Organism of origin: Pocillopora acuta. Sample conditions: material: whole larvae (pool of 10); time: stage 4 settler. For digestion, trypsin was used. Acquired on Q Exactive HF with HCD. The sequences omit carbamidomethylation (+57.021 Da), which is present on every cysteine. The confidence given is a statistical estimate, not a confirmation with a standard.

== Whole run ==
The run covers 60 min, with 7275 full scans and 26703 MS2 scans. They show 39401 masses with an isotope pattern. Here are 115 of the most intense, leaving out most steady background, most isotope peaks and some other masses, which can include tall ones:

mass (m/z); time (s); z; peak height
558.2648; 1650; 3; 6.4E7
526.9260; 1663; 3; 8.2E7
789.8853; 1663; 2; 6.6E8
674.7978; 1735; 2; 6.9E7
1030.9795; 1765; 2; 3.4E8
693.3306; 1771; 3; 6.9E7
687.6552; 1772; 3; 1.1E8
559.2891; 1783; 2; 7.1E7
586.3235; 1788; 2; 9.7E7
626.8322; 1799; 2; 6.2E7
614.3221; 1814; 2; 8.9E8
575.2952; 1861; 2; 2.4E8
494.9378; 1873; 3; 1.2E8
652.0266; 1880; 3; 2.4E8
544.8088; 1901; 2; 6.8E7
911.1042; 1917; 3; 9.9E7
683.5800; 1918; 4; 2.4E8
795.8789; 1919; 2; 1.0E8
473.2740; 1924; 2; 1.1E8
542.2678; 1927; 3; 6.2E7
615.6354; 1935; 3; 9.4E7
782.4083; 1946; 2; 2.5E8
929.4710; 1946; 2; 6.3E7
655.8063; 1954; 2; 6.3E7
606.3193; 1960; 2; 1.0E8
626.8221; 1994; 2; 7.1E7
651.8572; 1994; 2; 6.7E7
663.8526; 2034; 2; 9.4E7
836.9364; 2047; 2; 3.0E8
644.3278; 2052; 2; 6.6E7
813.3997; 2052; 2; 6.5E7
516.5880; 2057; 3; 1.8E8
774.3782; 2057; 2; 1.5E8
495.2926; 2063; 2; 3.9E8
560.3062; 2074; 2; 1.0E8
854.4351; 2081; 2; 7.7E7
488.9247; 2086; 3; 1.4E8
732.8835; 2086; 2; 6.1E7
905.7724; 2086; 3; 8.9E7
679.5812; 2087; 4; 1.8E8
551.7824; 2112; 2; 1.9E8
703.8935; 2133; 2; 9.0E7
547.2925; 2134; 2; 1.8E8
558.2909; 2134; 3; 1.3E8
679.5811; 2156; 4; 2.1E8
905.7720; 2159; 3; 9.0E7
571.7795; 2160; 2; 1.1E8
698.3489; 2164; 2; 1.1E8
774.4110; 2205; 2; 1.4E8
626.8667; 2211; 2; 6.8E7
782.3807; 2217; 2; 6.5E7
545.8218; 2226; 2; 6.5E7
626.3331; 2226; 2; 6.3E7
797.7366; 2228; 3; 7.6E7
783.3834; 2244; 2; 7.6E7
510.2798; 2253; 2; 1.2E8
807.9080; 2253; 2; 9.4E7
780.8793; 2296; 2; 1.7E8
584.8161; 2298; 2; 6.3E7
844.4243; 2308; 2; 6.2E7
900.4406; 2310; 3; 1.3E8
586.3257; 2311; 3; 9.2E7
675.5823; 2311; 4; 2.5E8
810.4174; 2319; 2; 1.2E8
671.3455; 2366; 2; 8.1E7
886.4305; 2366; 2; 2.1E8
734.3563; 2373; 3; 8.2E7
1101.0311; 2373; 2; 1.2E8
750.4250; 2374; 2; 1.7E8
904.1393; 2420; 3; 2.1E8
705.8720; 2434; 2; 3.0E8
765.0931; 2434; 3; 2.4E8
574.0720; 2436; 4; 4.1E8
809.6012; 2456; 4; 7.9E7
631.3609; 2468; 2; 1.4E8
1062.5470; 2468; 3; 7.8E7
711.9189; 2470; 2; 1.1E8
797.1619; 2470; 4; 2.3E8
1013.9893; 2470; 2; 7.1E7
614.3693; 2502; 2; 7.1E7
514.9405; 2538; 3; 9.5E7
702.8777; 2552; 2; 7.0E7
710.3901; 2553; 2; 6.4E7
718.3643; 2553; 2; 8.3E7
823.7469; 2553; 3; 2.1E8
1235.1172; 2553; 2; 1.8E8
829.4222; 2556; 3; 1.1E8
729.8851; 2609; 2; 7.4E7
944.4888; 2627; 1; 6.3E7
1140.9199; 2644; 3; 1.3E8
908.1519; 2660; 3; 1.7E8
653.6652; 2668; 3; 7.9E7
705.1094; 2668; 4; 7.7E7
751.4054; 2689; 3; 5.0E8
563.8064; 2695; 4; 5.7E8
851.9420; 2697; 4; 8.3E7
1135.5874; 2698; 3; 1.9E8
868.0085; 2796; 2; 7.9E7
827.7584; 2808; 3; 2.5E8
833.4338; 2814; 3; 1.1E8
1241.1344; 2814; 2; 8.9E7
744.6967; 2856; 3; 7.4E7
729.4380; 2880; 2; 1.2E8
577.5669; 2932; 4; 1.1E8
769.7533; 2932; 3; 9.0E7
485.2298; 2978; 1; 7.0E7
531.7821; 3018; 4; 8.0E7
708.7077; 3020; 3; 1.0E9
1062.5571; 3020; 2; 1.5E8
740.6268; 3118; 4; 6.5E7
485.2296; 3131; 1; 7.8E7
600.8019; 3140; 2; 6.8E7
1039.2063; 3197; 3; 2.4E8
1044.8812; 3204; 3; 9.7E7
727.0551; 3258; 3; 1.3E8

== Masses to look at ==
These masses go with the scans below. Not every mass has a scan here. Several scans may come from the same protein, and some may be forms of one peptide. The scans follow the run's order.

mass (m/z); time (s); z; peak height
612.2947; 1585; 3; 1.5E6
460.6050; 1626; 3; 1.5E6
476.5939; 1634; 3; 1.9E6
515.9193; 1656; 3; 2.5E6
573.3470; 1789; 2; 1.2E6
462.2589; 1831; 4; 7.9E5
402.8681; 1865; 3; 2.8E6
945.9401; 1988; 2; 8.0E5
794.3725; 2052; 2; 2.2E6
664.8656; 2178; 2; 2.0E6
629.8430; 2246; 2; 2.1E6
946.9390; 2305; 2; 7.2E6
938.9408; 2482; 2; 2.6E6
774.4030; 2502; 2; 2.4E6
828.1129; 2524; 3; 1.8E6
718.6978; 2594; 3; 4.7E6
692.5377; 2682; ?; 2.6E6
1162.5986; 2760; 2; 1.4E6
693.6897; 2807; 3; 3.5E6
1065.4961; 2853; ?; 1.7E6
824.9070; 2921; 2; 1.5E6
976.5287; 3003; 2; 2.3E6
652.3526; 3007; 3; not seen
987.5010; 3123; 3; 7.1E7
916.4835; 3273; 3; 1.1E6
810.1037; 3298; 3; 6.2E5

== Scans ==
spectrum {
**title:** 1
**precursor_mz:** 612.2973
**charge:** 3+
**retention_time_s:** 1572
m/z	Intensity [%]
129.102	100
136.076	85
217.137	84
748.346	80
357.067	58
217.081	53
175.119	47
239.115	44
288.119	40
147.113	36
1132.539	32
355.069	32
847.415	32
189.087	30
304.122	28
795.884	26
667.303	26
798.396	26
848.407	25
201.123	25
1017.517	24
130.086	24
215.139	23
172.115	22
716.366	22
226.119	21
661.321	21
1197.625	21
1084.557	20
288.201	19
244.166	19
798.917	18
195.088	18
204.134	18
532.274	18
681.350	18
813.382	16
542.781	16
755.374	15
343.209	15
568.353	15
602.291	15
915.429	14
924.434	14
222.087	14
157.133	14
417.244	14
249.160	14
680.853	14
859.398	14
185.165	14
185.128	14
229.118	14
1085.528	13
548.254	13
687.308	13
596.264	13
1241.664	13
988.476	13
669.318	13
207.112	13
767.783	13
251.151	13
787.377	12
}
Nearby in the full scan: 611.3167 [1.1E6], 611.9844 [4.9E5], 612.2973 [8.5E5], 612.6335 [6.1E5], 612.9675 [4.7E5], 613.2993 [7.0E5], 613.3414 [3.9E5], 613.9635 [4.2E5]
Match: MIDTNKDGLVSEDELR
How sure: secure
Peak assignments: a2 (217.137), y6 (748.346), y1 (175.119), y10 (1132.539), y7 (847.415), y14++ (795.884), y9 (1017.517), y5 (661.321), y2 (288.201), y4 (532.274), y3 (417.244), b9 (988.476), y14-NH3++ (787.377)

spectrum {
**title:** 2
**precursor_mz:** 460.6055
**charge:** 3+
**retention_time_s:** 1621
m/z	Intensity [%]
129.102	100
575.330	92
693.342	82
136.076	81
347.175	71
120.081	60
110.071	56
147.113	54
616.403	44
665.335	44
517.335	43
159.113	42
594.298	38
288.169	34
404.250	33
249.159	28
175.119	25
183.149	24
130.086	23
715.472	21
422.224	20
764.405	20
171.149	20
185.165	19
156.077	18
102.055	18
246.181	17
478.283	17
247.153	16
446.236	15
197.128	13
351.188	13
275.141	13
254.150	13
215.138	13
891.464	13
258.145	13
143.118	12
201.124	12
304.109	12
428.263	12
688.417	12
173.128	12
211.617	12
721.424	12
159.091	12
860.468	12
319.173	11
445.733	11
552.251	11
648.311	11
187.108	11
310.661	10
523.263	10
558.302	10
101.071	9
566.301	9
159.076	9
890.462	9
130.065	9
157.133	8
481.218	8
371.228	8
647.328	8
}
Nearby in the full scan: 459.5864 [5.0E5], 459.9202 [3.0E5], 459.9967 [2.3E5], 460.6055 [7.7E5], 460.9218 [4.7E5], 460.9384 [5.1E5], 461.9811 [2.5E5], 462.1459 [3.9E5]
Match: LSHANAAVVLSAVK
How sure: secure
Peak assignments: y1-H2O (129.102), imm H (110.071), y1 (147.113), y6 (616.403), b7 (665.335), y5 (517.335), y3++ (159.113), b6 (594.298), y4 (404.250), y1-NH3 (130.086), y7 (715.472), b8 (764.405), y2 (246.181), internal SAV (258.145), b2 (201.124), a2 (173.128), b7-NH3 (648.311), b5 (523.263), a6 (566.301), internal VLSA (371.228), b7-H2O (647.328)

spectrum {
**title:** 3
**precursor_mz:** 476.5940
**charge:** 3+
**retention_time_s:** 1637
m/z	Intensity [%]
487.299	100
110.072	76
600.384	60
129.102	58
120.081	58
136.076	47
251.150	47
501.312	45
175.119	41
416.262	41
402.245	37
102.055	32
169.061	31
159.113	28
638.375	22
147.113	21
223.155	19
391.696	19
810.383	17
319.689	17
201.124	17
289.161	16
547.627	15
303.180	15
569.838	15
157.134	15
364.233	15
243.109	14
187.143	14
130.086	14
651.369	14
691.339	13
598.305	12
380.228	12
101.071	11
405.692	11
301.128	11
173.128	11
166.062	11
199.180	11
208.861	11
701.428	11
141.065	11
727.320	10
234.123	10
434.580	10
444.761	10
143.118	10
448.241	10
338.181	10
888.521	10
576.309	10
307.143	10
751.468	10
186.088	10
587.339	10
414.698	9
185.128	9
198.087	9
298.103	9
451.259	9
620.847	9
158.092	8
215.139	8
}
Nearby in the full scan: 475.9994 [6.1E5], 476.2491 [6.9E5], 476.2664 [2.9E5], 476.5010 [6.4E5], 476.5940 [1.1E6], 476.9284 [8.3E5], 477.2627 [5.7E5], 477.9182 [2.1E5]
Match: LHLSM(+15.99)ETLALQR
How sure: secure
Peak assignments: y4 (487.299), imm H (110.072), y5 (600.384), b2 (251.150), y1 (175.119), y3 (416.262), imm E (102.055), a2 (223.155), b7-H2O (810.383), y2 (303.180), b3 (364.233), b5 (598.305), imm Q (101.071), b7-H2O++ (405.692), y6 (701.428), internal HLS (338.181), b7++ (414.698), b4 (451.259), y1-NH3 (158.092)
Probably mixed in: EGGQEVYHLHIHVLGGR (4+), giving y3 (289.161), y4 (402.245), y5 (501.312), y6 (638.375), y8 (888.521)

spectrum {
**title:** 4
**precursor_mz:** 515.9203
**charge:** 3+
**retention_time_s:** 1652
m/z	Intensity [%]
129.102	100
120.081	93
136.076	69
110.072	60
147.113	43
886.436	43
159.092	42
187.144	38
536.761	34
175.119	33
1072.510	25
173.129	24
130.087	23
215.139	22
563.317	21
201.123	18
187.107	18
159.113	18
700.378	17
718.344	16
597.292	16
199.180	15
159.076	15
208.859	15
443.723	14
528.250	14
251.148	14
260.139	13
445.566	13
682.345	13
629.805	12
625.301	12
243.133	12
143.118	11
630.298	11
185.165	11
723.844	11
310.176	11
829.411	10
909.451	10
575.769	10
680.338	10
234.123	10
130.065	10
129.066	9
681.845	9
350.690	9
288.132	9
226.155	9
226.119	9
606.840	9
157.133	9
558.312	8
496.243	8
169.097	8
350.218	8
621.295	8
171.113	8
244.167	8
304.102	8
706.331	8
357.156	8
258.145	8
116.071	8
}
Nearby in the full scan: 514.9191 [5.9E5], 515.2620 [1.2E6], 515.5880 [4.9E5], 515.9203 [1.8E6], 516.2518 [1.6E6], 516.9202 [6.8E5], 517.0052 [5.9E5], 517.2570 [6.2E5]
Match: VSTWWGEHSTISR
How sure: secure
Peak assignments: imm H (110.072), y8 (886.436), imm W (159.092), y9++ (536.761), y1 (175.119), y9 (1072.510), y5 (563.317), b2 (187.107), a2 (159.113), y6 (700.378), y8++ (443.723), y9-NH3++ (528.250), y10++ (629.805), y12++ (723.844), y7 (829.411), y11++ (680.338), y6++ (350.690), b2-H2O (169.097), y10-NH3++ (621.295)

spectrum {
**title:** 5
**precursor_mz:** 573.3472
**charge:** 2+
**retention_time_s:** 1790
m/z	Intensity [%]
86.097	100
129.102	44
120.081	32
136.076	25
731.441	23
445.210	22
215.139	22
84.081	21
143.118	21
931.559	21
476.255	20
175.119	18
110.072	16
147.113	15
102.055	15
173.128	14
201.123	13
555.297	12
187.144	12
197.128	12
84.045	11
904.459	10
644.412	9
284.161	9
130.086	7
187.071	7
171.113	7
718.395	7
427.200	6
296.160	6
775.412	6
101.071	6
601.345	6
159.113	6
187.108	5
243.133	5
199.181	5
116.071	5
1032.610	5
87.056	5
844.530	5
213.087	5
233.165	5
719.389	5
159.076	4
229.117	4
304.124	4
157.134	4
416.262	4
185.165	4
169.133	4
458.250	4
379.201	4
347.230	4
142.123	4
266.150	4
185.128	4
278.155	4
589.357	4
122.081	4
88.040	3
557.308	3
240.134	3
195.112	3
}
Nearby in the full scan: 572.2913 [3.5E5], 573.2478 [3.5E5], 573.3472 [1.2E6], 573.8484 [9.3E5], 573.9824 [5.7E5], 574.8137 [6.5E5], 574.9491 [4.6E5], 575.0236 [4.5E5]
Match: ITSISGTLVVR
How sure: secure
Peak assignments: imm L/I (86.097), y7 (731.441), b2 (215.139), y9 (931.559), y1 (175.119), a2 (187.144), b2-H2O (197.128), y6 (644.412), b3-H2O (284.161), y10 (1032.610), y8 (844.530)

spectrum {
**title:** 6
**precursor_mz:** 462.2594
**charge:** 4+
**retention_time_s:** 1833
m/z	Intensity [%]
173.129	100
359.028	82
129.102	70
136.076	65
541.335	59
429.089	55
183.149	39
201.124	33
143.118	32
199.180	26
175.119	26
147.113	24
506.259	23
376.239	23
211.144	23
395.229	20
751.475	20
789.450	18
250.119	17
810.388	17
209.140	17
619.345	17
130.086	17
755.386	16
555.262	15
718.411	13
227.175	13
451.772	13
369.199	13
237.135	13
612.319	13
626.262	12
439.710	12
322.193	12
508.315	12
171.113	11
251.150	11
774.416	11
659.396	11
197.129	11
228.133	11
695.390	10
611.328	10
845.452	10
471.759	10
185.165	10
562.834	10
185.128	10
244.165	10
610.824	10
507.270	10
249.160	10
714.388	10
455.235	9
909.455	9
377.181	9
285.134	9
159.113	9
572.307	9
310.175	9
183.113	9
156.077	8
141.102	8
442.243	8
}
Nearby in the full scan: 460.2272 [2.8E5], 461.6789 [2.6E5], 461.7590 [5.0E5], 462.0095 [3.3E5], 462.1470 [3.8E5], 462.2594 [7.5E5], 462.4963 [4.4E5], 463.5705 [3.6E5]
Match: LSTVQNADIIAVIHHGR at M+2
How sure: probable
Peak assignments: a2 (173.129), b2 (201.124), y1 (175.119), y4 (506.259), y7++ (395.229), y7 (789.450), y5 (619.345), y6 (718.411), y8++ (451.772), y3 (369.199), y9++ (508.315), b7 (714.388), y5++ (310.175), b2-H2O (183.113)

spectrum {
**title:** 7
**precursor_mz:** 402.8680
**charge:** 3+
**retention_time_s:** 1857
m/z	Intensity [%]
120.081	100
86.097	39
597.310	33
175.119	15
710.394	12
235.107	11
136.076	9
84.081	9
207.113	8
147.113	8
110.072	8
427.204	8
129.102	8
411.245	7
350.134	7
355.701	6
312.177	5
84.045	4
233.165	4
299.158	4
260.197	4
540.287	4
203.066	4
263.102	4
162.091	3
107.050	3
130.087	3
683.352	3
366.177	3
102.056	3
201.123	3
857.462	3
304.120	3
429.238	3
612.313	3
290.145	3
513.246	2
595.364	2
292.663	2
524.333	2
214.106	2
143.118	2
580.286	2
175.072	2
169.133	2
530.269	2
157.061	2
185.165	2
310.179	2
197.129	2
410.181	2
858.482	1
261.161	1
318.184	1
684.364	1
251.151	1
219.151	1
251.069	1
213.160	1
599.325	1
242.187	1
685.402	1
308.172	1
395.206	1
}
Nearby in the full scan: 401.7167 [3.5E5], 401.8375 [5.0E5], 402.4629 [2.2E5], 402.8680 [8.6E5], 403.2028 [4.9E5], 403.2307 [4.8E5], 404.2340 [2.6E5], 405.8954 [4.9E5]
Match: FSDFLGLHDR
How sure: secure
Peak assignments: imm F (120.081), imm L/I (86.097), y5 (597.310), y1 (175.119), y6 (710.394), b2 (235.107), a2 (207.113), imm H (110.072), y3 (427.204), b3 (350.134), y6++ (355.701), internal FL-CO (233.165), y5++ (299.158), y4 (540.287), internal SD (203.066), internal DF (263.102), internal LHD (366.177), y7 (857.462), y7++ (429.238), y2 (290.145), y3++ (214.106), y5-NH3 (580.286), internal SD-CO (175.072), y9++ (530.269), y3-NH3 (410.181), internal FL (261.161), internal FLG (318.184), internal LH (251.151), internal GLH (308.172)

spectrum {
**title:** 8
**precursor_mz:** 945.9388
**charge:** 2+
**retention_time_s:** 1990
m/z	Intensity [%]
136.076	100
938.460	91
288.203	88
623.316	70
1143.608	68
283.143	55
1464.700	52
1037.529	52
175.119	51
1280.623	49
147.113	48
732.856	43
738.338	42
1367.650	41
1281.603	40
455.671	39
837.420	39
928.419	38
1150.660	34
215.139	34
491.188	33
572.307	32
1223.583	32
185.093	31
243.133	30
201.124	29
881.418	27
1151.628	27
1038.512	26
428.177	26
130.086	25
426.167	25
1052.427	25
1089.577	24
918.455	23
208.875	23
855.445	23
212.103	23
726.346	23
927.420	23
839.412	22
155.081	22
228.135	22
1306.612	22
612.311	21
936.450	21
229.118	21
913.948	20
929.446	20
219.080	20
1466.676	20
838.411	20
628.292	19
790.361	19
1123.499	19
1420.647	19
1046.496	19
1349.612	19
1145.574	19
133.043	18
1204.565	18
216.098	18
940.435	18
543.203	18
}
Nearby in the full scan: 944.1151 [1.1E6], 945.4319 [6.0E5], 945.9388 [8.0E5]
Match: FYDPSGGEVTVDGYDIR at M+1
How sure: secure
Peak assignments: imm Y (136.076), y8 (938.460), y2 (288.203), y5 (623.316), a2 (283.143), y14 (1464.700), y9 (1037.529), y1 (175.119), y12 (1280.623), y14++ (732.856), y6 (738.338), y13 (1367.650), y7 (837.420), y11 (1223.583), internal PS (185.093), internal VT (201.124), internal PSGGE (428.177), b3 (426.167), y11++ (612.311), internal EV (229.118), y15++ (790.361), y13-H2O (1349.612)

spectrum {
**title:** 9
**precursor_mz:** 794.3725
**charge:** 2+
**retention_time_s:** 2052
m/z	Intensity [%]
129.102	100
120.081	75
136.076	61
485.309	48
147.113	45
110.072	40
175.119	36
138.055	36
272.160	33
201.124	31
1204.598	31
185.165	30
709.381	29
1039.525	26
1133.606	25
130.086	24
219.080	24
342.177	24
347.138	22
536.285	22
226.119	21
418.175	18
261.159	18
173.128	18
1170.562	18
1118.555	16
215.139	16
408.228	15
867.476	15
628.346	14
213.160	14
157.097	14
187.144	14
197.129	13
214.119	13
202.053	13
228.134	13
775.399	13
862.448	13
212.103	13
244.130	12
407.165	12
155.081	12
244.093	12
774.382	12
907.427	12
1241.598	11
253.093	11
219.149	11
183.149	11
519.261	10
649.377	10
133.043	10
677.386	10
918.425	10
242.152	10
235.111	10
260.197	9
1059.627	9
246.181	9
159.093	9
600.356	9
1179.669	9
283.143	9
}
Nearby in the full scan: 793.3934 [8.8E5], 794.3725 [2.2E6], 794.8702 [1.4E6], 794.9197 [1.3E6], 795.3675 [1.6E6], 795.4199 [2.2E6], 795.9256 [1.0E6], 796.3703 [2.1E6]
Match: AM(+15.99)QAMGDFAIQFNK
How sure: probable
Peak assignments: y1-H2O (129.102), imm F (120.081), y1 (147.113), y9 (1039.525), y1-NH3 (130.086), b2 (219.080), b3 (347.138), y4 (536.285), b4 (418.175), y2 (261.159), y10 (1170.562), y3 (408.228), y7 (867.476), y2-NH3 (244.130), b2-CH4SO (155.081), y11 (1241.598), y4-NH3 (519.261), y5 (649.377), b3-CH4SO (283.143)

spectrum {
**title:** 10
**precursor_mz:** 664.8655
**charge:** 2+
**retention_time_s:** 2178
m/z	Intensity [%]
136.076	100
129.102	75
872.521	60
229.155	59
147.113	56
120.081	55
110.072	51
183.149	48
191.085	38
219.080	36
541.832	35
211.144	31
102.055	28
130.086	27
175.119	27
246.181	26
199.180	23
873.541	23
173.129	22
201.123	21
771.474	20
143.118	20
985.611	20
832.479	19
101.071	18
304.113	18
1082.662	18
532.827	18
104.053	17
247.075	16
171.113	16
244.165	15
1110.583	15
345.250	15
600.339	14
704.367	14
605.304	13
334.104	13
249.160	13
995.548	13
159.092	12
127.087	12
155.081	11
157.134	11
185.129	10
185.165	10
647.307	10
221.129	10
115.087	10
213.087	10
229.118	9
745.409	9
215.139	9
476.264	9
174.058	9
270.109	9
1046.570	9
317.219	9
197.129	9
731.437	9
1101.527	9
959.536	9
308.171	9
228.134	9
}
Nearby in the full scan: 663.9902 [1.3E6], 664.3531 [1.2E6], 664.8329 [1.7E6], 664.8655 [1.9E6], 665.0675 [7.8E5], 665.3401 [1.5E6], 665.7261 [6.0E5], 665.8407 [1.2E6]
Match: MDPLTNLQVAVK
How sure: secure
Peak assignments: y1-H2O (129.102), y8 (872.521), y2-NH3 (229.155), y1 (147.113), a2 (219.080), y10++ (541.832), y1-NH3 (130.086), y2 (246.181), y7 (771.474), y9 (985.611), imm Q (101.071), y10 (1082.662), y10-H2O++ (532.827), imm M (104.053), b2 (247.075), y3 (317.219)

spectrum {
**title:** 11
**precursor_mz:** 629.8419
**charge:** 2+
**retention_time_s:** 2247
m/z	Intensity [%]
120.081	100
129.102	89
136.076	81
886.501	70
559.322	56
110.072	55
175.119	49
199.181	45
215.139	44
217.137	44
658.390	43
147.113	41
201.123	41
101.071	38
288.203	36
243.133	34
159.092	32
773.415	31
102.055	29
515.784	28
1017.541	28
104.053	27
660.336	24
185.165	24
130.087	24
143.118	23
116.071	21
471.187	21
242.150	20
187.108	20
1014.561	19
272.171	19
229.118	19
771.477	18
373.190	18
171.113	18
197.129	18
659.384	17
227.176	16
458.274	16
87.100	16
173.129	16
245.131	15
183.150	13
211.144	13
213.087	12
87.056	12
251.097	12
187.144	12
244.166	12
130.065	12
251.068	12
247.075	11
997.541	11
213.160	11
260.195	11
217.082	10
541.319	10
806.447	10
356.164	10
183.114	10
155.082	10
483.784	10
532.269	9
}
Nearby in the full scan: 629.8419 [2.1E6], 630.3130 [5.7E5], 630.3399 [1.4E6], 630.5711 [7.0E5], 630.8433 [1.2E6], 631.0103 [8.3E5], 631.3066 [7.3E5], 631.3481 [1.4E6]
Match: MLQLLQEDLR
How sure: secure
Peak assignments: y7 (886.501), y1 (175.119), a2 (217.137), imm Q (101.071), y2 (288.203), y6 (773.415), imm E (102.055), imm M (104.053), y5 (660.336), y8 (1014.561), b3 (373.190), b2 (245.131), y8-NH3 (997.541), b3-NH3 (356.164), y4 (532.269)

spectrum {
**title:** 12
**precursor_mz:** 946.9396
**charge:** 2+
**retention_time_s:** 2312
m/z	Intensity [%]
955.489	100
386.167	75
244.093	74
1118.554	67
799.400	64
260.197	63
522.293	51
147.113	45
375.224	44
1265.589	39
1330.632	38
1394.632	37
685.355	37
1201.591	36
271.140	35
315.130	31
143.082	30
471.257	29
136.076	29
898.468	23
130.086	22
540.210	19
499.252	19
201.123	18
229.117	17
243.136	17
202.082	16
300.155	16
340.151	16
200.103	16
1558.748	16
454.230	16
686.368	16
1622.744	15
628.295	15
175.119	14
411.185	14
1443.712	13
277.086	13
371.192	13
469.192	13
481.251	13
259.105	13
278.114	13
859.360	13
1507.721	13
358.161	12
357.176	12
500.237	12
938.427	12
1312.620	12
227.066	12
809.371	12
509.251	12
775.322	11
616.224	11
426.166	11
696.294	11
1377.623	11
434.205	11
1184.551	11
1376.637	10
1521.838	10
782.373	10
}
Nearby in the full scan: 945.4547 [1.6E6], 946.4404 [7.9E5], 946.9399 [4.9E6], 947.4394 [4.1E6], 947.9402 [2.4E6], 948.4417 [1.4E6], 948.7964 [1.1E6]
Match: AAQDLEM(+15.99)YGVNYFDIK
How sure: secure
Peak assignments: y8 (955.489), b4 (386.167), internal QD (244.093), y9 (1118.554), y6 (799.400), y2 (260.197), y4 (522.293), y1 (147.113), y3 (375.224), y10 (1265.589), y11-CH4SO (1330.632), y11 (1394.632), y5 (685.355), y10-CH4SO (1201.591), b3 (271.140), internal AQD (315.130), b2 (143.082), a5 (471.257), imm Y (136.076), y7 (898.468), y1-NH3 (130.086), internal NYFD (540.210), b5 (499.252), internal DL-CO (201.123), internal DL (229.117), internal LE (243.136), internal DLE-H2O (340.151), internal AQ (200.103), y13-CH4SO (1558.748), y13 (1622.744), b6 (628.295), y12-CH4SO (1443.712), internal EM(+15.99) (277.086), internal NY (278.114), y12 (1507.721), internal DLE (358.161), internal QDL (357.176), parent-NH3++ (938.427), internal YFD (426.166), internal YGVN (434.205), y6-NH3 (782.373)

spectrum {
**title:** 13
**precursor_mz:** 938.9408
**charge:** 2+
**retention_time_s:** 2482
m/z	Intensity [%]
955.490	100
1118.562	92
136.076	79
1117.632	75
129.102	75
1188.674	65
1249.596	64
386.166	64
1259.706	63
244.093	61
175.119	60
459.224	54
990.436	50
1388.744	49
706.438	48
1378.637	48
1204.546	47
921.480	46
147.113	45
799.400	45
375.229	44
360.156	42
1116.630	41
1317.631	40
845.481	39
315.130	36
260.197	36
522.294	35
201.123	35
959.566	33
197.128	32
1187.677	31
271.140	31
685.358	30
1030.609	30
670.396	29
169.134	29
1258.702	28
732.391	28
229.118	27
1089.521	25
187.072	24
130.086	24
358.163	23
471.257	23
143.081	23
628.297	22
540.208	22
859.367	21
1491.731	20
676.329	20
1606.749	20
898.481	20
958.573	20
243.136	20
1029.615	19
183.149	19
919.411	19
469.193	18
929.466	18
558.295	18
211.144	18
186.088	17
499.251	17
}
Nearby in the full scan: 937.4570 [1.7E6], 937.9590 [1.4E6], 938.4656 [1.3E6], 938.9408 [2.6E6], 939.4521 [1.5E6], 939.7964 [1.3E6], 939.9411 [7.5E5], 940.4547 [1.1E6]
Compared with scan 12, the neutral mass is about 16.00 Da lighter. Shared peaks include that scan's y1, y2, y3, y4, y5, y6, y8 and y9. Shifted by that mass: that scan's y10 to 1249.596, y11 to 1378.637, y12 to 1491.731, y13 to 1606.749.
Match: AAQDLEMYGVNYFDIK
How sure: secure
Peak assignments: y8 (955.490), y9 (1118.562), imm Y (136.076), y1-H2O (129.102), y10 (1249.596), b4 (386.166), y11 (1378.637), y1 (147.113), y6 (799.400), y3 (375.229), internal AQD (315.130), y2 (260.197), y4 (522.294), b3 (271.140), y5 (685.358), y1-NH3 (130.086), internal DLE (358.163), a5 (471.257), b2 (143.081), b6 (628.297), internal NYFD (540.208), y12 (1491.731), y13 (1606.749), b5 (499.251)

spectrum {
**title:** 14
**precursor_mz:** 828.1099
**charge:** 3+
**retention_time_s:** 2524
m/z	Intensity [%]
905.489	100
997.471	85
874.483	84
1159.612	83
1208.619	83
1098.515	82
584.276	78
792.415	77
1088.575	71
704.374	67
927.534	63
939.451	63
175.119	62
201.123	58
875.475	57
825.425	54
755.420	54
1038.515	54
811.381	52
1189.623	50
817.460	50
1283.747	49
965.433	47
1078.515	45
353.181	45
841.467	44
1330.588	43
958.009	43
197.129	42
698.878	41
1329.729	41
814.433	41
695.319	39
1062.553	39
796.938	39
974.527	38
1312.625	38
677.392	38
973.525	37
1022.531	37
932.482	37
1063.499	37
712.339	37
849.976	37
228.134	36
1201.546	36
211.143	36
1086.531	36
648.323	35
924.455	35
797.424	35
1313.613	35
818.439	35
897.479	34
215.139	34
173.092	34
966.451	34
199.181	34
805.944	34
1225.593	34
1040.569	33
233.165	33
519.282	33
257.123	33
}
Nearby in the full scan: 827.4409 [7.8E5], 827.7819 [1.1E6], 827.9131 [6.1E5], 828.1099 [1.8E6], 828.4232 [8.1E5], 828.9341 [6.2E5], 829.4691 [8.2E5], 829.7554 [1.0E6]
Match: RGTELFLGVDALGLNIYEKEDK at M+2
How sure: secure
Peak assignments: b8 (874.483), b11 (1159.612), y10 (1208.619), b10 (1088.575), b6 (704.374), y8 (1038.515), y6 (811.381), b7 (817.460), b13 (1329.729), y5 (648.323), y4 (519.282)

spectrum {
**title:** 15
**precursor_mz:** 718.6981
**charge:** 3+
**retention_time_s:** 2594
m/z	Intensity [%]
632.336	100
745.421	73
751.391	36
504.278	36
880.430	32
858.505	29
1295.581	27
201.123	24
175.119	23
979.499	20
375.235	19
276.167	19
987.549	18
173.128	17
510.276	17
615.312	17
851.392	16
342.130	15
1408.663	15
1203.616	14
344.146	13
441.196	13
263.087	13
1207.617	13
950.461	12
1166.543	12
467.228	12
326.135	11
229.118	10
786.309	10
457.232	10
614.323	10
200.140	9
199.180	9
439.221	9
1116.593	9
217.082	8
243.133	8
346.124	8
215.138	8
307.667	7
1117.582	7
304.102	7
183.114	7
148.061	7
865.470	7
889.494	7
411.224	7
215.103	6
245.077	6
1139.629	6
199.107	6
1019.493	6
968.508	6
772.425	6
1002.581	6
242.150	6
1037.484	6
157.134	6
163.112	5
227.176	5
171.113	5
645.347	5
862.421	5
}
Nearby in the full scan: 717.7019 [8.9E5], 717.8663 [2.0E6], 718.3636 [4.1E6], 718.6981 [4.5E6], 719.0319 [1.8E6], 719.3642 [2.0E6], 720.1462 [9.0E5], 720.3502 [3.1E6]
Match: AKFYPEDVSEELIQEVTR at M+1
How sure: secure
Peak assignments: y5 (632.336), y6 (745.421), y4 (504.278), y7 (858.505), b11 (1295.581), internal VT (201.123), y1 (175.119), y3 (375.235), y2 (276.167), y8 (987.549), internal VT-CO (173.128), b4 (510.276), y5-NH3 (615.312), b7 (851.392), internal PED (342.130), b12 (1408.663), y10 (1203.616), internal EDV (344.146), internal PEDV (441.196), b8 (950.461), b10 (1166.543), internal EDV-H2O (326.135), internal EV (229.118), y5-H2O (614.323), b2 (200.140), internal LI-CO (199.180), y9 (1116.593), internal SE (217.082), internal EL (243.133), internal SEE (346.124), internal EL-CO (215.138), y5-H2O++ (307.667), b2-NH3 (183.114), internal DV (215.103), internal ED (245.077), b9-H2O (1019.493), internal IQ (242.150), internal LI (227.176)

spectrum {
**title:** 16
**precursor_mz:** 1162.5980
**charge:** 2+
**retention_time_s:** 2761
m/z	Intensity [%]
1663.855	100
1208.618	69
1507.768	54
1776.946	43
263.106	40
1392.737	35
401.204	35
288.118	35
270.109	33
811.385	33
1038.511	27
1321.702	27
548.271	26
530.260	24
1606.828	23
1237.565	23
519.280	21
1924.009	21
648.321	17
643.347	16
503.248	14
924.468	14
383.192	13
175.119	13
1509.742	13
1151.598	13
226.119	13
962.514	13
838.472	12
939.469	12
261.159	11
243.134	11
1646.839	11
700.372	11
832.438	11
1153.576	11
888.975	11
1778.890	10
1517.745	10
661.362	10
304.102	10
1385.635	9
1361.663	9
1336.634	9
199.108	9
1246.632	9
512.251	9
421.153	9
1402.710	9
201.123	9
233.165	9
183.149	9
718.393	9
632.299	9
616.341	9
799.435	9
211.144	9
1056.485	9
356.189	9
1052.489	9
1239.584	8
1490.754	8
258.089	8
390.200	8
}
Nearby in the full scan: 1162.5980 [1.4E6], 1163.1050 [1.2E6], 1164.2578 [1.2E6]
Match: GTELFLGVDALGLNIYEKEDK
How sure: probable
Peak assignments: y15 (1663.855), y10 (1208.618), y13 (1507.768), y16 (1776.946), y12 (1392.737), b4 (401.204), b3 (288.118), b3-H2O (270.109), y6 (811.385), y8 (1038.511), y11 (1321.702), b5 (548.271), b5-H2O (530.260), y14 (1606.828), y4 (519.280), y17 (1924.009), y5 (648.321), b6-H2O (643.347), y7 (924.468), b4-H2O (383.192), y9 (1151.598), y17++ (962.514), internal LF (261.159), internal EL (243.134), y15-NH3 (1646.839), b7-H2O (700.372), y15++ (832.438), y16++ (888.975), b6 (661.362), internal LF-CO (233.165), b8-H2O (799.435), y13-NH3 (1490.754), internal ELF (390.200)

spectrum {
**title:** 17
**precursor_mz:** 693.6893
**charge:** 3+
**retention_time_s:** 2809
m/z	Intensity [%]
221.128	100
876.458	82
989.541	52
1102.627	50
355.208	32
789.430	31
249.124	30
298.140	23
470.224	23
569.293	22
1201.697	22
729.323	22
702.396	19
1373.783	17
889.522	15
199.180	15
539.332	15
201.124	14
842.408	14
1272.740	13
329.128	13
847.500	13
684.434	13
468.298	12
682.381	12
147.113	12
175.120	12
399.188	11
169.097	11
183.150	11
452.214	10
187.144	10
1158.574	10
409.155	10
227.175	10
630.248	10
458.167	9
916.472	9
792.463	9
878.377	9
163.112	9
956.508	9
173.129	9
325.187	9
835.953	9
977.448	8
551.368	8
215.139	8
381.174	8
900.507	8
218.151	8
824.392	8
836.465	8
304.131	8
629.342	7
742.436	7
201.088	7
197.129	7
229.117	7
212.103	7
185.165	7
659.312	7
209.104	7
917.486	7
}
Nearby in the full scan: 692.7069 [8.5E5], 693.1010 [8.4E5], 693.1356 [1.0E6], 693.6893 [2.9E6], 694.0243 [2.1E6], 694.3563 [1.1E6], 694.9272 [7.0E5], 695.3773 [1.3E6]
Match: TFCPAETAVLLSSYALHAK
How sure: secure
Peak assignments: a2 (221.128), y8 (876.458), y9 (989.541), y10 (1102.627), y3 (355.208), y7 (789.430), b2 (249.124), internal PAE (298.140), internal PAETA (470.224), internal PAETAV (569.293), y11 (1201.697), y6 (702.396), y13 (1373.783), internal LL-CO (199.180), y5 (539.332), y2-NH3 (201.124), y12 (1272.740), internal CPA (329.128), y4 (468.298), y1 (147.113), internal PAET (399.188), internal PA (169.097), b3 (409.155), internal LL (227.175), b8 (878.377), y16++ (835.953), b9 (977.448), y2 (218.151), internal AE (201.088), internal HA (209.104)

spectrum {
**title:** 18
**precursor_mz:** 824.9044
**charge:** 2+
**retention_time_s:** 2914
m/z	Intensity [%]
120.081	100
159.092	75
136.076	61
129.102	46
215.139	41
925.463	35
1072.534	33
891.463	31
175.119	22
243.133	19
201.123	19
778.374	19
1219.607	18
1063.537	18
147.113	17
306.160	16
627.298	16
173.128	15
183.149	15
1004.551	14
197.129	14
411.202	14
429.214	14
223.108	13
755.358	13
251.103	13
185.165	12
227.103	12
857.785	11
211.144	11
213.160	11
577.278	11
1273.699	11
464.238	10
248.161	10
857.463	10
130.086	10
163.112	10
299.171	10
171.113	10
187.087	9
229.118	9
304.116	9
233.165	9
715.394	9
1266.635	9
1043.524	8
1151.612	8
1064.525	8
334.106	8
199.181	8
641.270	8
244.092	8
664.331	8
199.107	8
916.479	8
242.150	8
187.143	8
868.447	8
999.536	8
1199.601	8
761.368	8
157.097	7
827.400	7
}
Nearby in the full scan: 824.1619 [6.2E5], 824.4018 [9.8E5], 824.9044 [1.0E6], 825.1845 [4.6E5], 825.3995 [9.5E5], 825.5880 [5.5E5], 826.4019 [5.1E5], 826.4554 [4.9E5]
Match: EIWFFGLQYTDTK at M+1
How sure: secure
Peak assignments: imm F (120.081), imm W (159.092), imm Y (136.076), y1-H2O (129.102), a2 (215.139), y8 (925.463), y9 (1072.534), b2 (243.133), y10 (1219.607), y1 (147.113), y5 (627.298), b3-H2O (411.202), b3 (429.214), y6 (755.358), y4 (464.238), y2 (248.161), y1-NH3 (130.086), internal GLQ (299.171), internal GL (171.113), internal LQ (242.150), y7 (868.447)

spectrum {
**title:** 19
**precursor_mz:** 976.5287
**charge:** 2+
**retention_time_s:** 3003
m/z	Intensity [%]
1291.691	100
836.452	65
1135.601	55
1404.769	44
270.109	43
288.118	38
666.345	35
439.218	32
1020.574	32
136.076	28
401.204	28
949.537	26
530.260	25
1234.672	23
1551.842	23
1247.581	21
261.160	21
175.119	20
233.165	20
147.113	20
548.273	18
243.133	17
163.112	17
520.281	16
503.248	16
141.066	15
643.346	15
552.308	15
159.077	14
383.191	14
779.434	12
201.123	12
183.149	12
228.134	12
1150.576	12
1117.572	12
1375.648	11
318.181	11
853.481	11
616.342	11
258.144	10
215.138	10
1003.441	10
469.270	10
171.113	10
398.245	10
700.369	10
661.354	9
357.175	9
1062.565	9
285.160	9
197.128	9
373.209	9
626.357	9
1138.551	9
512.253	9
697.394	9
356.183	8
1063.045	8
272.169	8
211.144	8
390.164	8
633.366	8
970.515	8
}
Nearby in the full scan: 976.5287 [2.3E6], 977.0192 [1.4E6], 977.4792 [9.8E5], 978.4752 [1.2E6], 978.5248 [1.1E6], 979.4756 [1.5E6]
Compared with scan 16, this peptide measures about 372.14 Da lighter. The peaks in common include that scan's b3, b4, b5 and b6. Moved by the same mass: that scan's y14 to 1234.672 (y11 here), y15 to 1291.691 (y12 here), y17 to 1551.842 (y14 here).
Match: GTELFLGVDALGLNIYEK
How sure: probable
Peak assignments: y12 (1291.691), y7 (836.452), y10 (1135.601), y13 (1404.769), b3-H2O (270.109), b3 (288.118), y5 (666.345), y3 (439.218), y9 (1020.574), imm Y (136.076), b4 (401.204), y8 (949.537), b5-H2O (530.260), y11 (1234.672), y14 (1551.842), internal LF (261.160), internal LF-CO (233.165), y1 (147.113), b5 (548.273), internal EL (243.133), a5 (520.281), b2-H2O (141.066), b6-H2O (643.346), y4 (552.308), b2 (159.077), b4-H2O (383.191), y6 (779.434), internal LN (228.134), internal FLG (318.181), y2-H2O (258.144), internal EL-CO (215.138), internal LG (171.113), b7-H2O (700.369), b6 (661.354), internal DALG (357.175), a4 (373.209), a6 (633.366)

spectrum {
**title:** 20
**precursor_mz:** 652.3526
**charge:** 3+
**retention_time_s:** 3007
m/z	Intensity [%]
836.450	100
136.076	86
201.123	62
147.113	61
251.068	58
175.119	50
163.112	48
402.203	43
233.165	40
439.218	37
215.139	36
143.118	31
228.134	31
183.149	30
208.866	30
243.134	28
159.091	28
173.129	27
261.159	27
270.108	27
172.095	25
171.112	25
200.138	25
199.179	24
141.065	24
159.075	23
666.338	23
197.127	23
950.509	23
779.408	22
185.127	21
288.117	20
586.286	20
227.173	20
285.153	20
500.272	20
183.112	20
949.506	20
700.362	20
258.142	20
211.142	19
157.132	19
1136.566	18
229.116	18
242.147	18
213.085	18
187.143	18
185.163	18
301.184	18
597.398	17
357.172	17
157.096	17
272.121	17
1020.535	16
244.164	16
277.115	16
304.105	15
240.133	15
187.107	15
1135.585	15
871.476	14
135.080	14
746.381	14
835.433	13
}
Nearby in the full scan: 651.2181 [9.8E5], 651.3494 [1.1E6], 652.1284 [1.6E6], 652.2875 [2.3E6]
Match: GTELFLGVDALGLNIYEK at M+3
How sure: probable
Peak assignments: y7 (836.450), imm Y (136.076), y1 (147.113), y3 (439.218), b3-H2O (270.108), b2-H2O (141.065), b2 (159.075), y5 (666.338), b3 (288.117), internal GLN (285.153), b7-H2O (700.362), y2-H2O (258.142), internal ALG (242.147), internal DALG (357.172), internal GVD (272.121), y10 (1135.585)

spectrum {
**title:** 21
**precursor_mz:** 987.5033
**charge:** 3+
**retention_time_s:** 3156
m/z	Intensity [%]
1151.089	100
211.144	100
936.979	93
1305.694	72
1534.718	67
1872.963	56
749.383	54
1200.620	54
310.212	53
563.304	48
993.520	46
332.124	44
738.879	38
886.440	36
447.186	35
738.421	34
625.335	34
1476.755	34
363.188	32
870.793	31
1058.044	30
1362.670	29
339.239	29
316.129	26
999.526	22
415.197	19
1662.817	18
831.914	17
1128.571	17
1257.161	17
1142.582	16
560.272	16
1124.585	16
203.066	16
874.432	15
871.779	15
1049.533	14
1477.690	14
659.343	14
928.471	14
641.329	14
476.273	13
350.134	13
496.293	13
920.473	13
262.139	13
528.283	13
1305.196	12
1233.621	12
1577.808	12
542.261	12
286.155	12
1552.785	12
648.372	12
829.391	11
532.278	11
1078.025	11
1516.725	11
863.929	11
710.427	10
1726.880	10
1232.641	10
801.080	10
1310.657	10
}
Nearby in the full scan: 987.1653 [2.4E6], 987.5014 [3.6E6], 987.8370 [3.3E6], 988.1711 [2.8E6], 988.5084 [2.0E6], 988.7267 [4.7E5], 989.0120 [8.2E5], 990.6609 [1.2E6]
Match: no reliable match
Part of the spectrum fits: DSFPLVWELPLKGDSFELHWSITDK (3+), giving b2 (203.066), y2 (262.139), b3 (350.134), y3 (363.188), b4 (447.186), y4 (476.273), b5 (560.272), y5 (563.304), b6 (659.343), y6 (749.383), y7 (886.440), y8 (999.526), y9 (1128.571), y11 (1362.670), y12 (1477.690), y13 (1534.718), y14 (1662.817)

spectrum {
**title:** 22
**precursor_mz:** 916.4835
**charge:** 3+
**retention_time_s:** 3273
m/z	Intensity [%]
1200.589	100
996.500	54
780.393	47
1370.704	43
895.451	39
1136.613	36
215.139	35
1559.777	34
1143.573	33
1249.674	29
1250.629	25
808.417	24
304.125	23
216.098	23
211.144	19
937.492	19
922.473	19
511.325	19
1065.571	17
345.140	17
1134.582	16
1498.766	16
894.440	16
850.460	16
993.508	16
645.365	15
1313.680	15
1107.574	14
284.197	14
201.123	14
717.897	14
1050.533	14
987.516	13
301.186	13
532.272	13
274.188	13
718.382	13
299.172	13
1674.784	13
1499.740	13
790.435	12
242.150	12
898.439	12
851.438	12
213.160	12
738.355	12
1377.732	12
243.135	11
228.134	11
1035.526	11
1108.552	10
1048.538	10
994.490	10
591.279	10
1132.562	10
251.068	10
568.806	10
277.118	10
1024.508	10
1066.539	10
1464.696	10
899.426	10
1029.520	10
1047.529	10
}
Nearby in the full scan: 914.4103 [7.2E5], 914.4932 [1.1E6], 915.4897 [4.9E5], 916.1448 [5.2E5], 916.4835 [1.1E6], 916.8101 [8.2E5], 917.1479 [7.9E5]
Match: TILPEHVFQALQGLGFTSYIEEVR
How sure: secure
Peak assignments: y10 (1200.589), y8 (996.500), y12 (1370.704), y7 (895.451), b10 (1136.613), b2 (215.139), y9 (1143.573), b11 (1249.674), y6 (808.417), internal LP (211.144), b9 (1065.571), y13 (1498.766), y5 (645.365), y11 (1313.680), b13++ (717.897), y4 (532.272), y2 (274.188), internal LQG (299.172), b7 (790.435), internal LQ (242.150), internal PEHVFQ (738.355), b12 (1377.732), internal IE (243.135), internal GLG (228.134), b9-NH3 (1048.538), b10++ (568.806)

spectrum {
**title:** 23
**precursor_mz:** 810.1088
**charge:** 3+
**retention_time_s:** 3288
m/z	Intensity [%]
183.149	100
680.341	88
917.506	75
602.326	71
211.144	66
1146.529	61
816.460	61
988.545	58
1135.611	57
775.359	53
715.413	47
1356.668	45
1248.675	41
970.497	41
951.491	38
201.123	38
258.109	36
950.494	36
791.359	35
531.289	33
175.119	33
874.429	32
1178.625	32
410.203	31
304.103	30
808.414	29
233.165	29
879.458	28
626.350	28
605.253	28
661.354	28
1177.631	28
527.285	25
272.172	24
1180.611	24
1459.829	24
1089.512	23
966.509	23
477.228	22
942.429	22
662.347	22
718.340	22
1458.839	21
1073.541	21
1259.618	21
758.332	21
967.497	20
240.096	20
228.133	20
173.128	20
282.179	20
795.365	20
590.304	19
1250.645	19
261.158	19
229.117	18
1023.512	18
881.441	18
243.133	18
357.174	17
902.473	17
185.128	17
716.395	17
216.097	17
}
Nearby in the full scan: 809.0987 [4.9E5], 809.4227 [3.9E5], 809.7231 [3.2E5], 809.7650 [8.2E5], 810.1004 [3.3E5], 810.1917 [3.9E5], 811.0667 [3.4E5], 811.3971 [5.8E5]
Match: EQIGVVSQEPILFATTIAENIR
How sure: secure
Peak assignments: y8 (917.506), y5 (602.326), y7 (816.460), y9 (988.545), y10 (1135.611), y6 (715.413), b9 (970.497), b2 (258.109), y4 (531.289), y1 (175.119), b4-H2O (410.203), b6 (626.350), b5 (527.285), b11 (1180.611), y13 (1458.839), b2-H2O (240.096)
Probably mixed in: YLM(+15.99)AGTSLLPIAGGIAAFAIDQSK (3+), giving y4 (477.228), y6 (661.354), y8 (879.458), y9 (950.494)

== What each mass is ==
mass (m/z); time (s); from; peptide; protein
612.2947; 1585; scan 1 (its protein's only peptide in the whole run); MIDTNKDGLVSEDELR; Reticulocalbin-3 (A0A3M6U6K9) (rests on one peptide)
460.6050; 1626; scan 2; LSHANAAVVLSAVK; AP complex subunit beta (A0A3M6TNX4)
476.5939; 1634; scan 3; LHLSM(+15.99)ETLALQR; Sorting nexin-2 (A0AAU9VTF4)
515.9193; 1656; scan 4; VSTWWGEHSTISR; FERM domain-containing protein (A0AAU9WPV4)
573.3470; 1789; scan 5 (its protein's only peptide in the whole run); ITSISGTLVVR; Deleted in malignant brain tumors 1 protein-like (A0A3M6T5Q1) (rests on one peptide)
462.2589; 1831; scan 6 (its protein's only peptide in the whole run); LSTVQNADIIAVIHHGR at M+2; Bile salt export pump (A0A3M6TT74) (rests on one peptide)
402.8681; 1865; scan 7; FSDFLGLHDR; Sorting nexin-2 (A0AAU9VTF4)
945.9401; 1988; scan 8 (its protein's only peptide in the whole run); FYDPSGGEVTVDGYDIR at M+1; Bile salt export pump (A0A3M6TT74) (rests on one peptide)
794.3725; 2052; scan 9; AM(+15.99)QAMGDFAIQFNK; AP complex subunit beta (A0A3M6TNX4)
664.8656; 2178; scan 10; MDPLTNLQVAVK; AP complex subunit beta (A0A3M6TNX4)
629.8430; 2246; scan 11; MLQLLQEDLR; FERM domain-containing protein (A0AAU9WPV4)
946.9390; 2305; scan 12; AAQDLEM(+15.99)YGVNYFDIK; FERM domain-containing protein (A0AAU9WPV4)
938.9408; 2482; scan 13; AAQDLEMYGVNYFDIK; FERM domain-containing protein (A0AAU9WPV4)
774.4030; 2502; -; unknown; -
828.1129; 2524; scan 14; RGTELFLGVDALGLNIYEKEDK at M+2; FERM domain-containing protein (A0AAU9WPV4)
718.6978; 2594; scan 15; AKFYPEDVSEELIQEVTR at M+1; FERM domain-containing protein (A0AAU9WPV4)
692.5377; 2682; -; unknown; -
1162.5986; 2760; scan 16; GTELFLGVDALGLNIYEKEDK; FERM domain-containing protein (A0AAU9WPV4)
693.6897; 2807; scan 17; TFCPAETAVLLSSYALHAK; FERM domain-containing protein (A0AAU9WPV4)
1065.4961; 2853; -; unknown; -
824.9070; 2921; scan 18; EIWFFGLQYTDTK at M+1; FERM domain-containing protein (A0AAU9WPV4)
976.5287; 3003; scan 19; GTELFLGVDALGLNIYEK; FERM domain-containing protein (A0AAU9WPV4)
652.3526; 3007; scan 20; GTELFLGVDALGLNIYEK at M+3; FERM domain-containing protein (A0AAU9WPV4)
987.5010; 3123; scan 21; unknown; -
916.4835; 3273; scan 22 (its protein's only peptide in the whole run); TILPEHVFQALQGLGFTSYIEEVR; Protein Dr1 (A0A3M6UN07) (rests on one peptide)
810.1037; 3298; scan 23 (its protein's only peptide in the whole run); EQIGVVSQEPILFATTIAENIR; Bile salt export pump (A0A3M6TT74) (rests on one peptide)

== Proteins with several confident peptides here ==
- Scans 2, 9 and 10: 3 peptides of AP complex subunit beta (pdam_00006900, A0A3M6TNX4, Pocillopora damicornis). These scans cover residues 259-272, 764-777 and 815-826 of its 955 residues.
- Scans 3 and 7: 2 peptides of Sorting nexin-2 (PMEA_00021912, A0AAU9VTF4, Pocillopora meandrina). These scans cover residues 157-166 and 297-308 of its 493 residues.
- Scans 4, 11, 12, 13, 14, 15, 16, 17, 18, 19 and 20: 9 peptides of FERM domain-containing protein (PMEA_00008696, A0AAU9WPV4, Pocillopora meandrina). These scans cover residues 41-53, 82-99, 115-133, 170-182, 192-207, 210-231 and 512-521 of its 566 residues.
- Scans 6, 8 and 23: 3 peptides of Bile salt export pump (pdam_00006065, A0A3M6TT74, Pocillopora damicornis). These scans cover residues 476-492, 501-522 and 1302-1318 of its 1348 residues.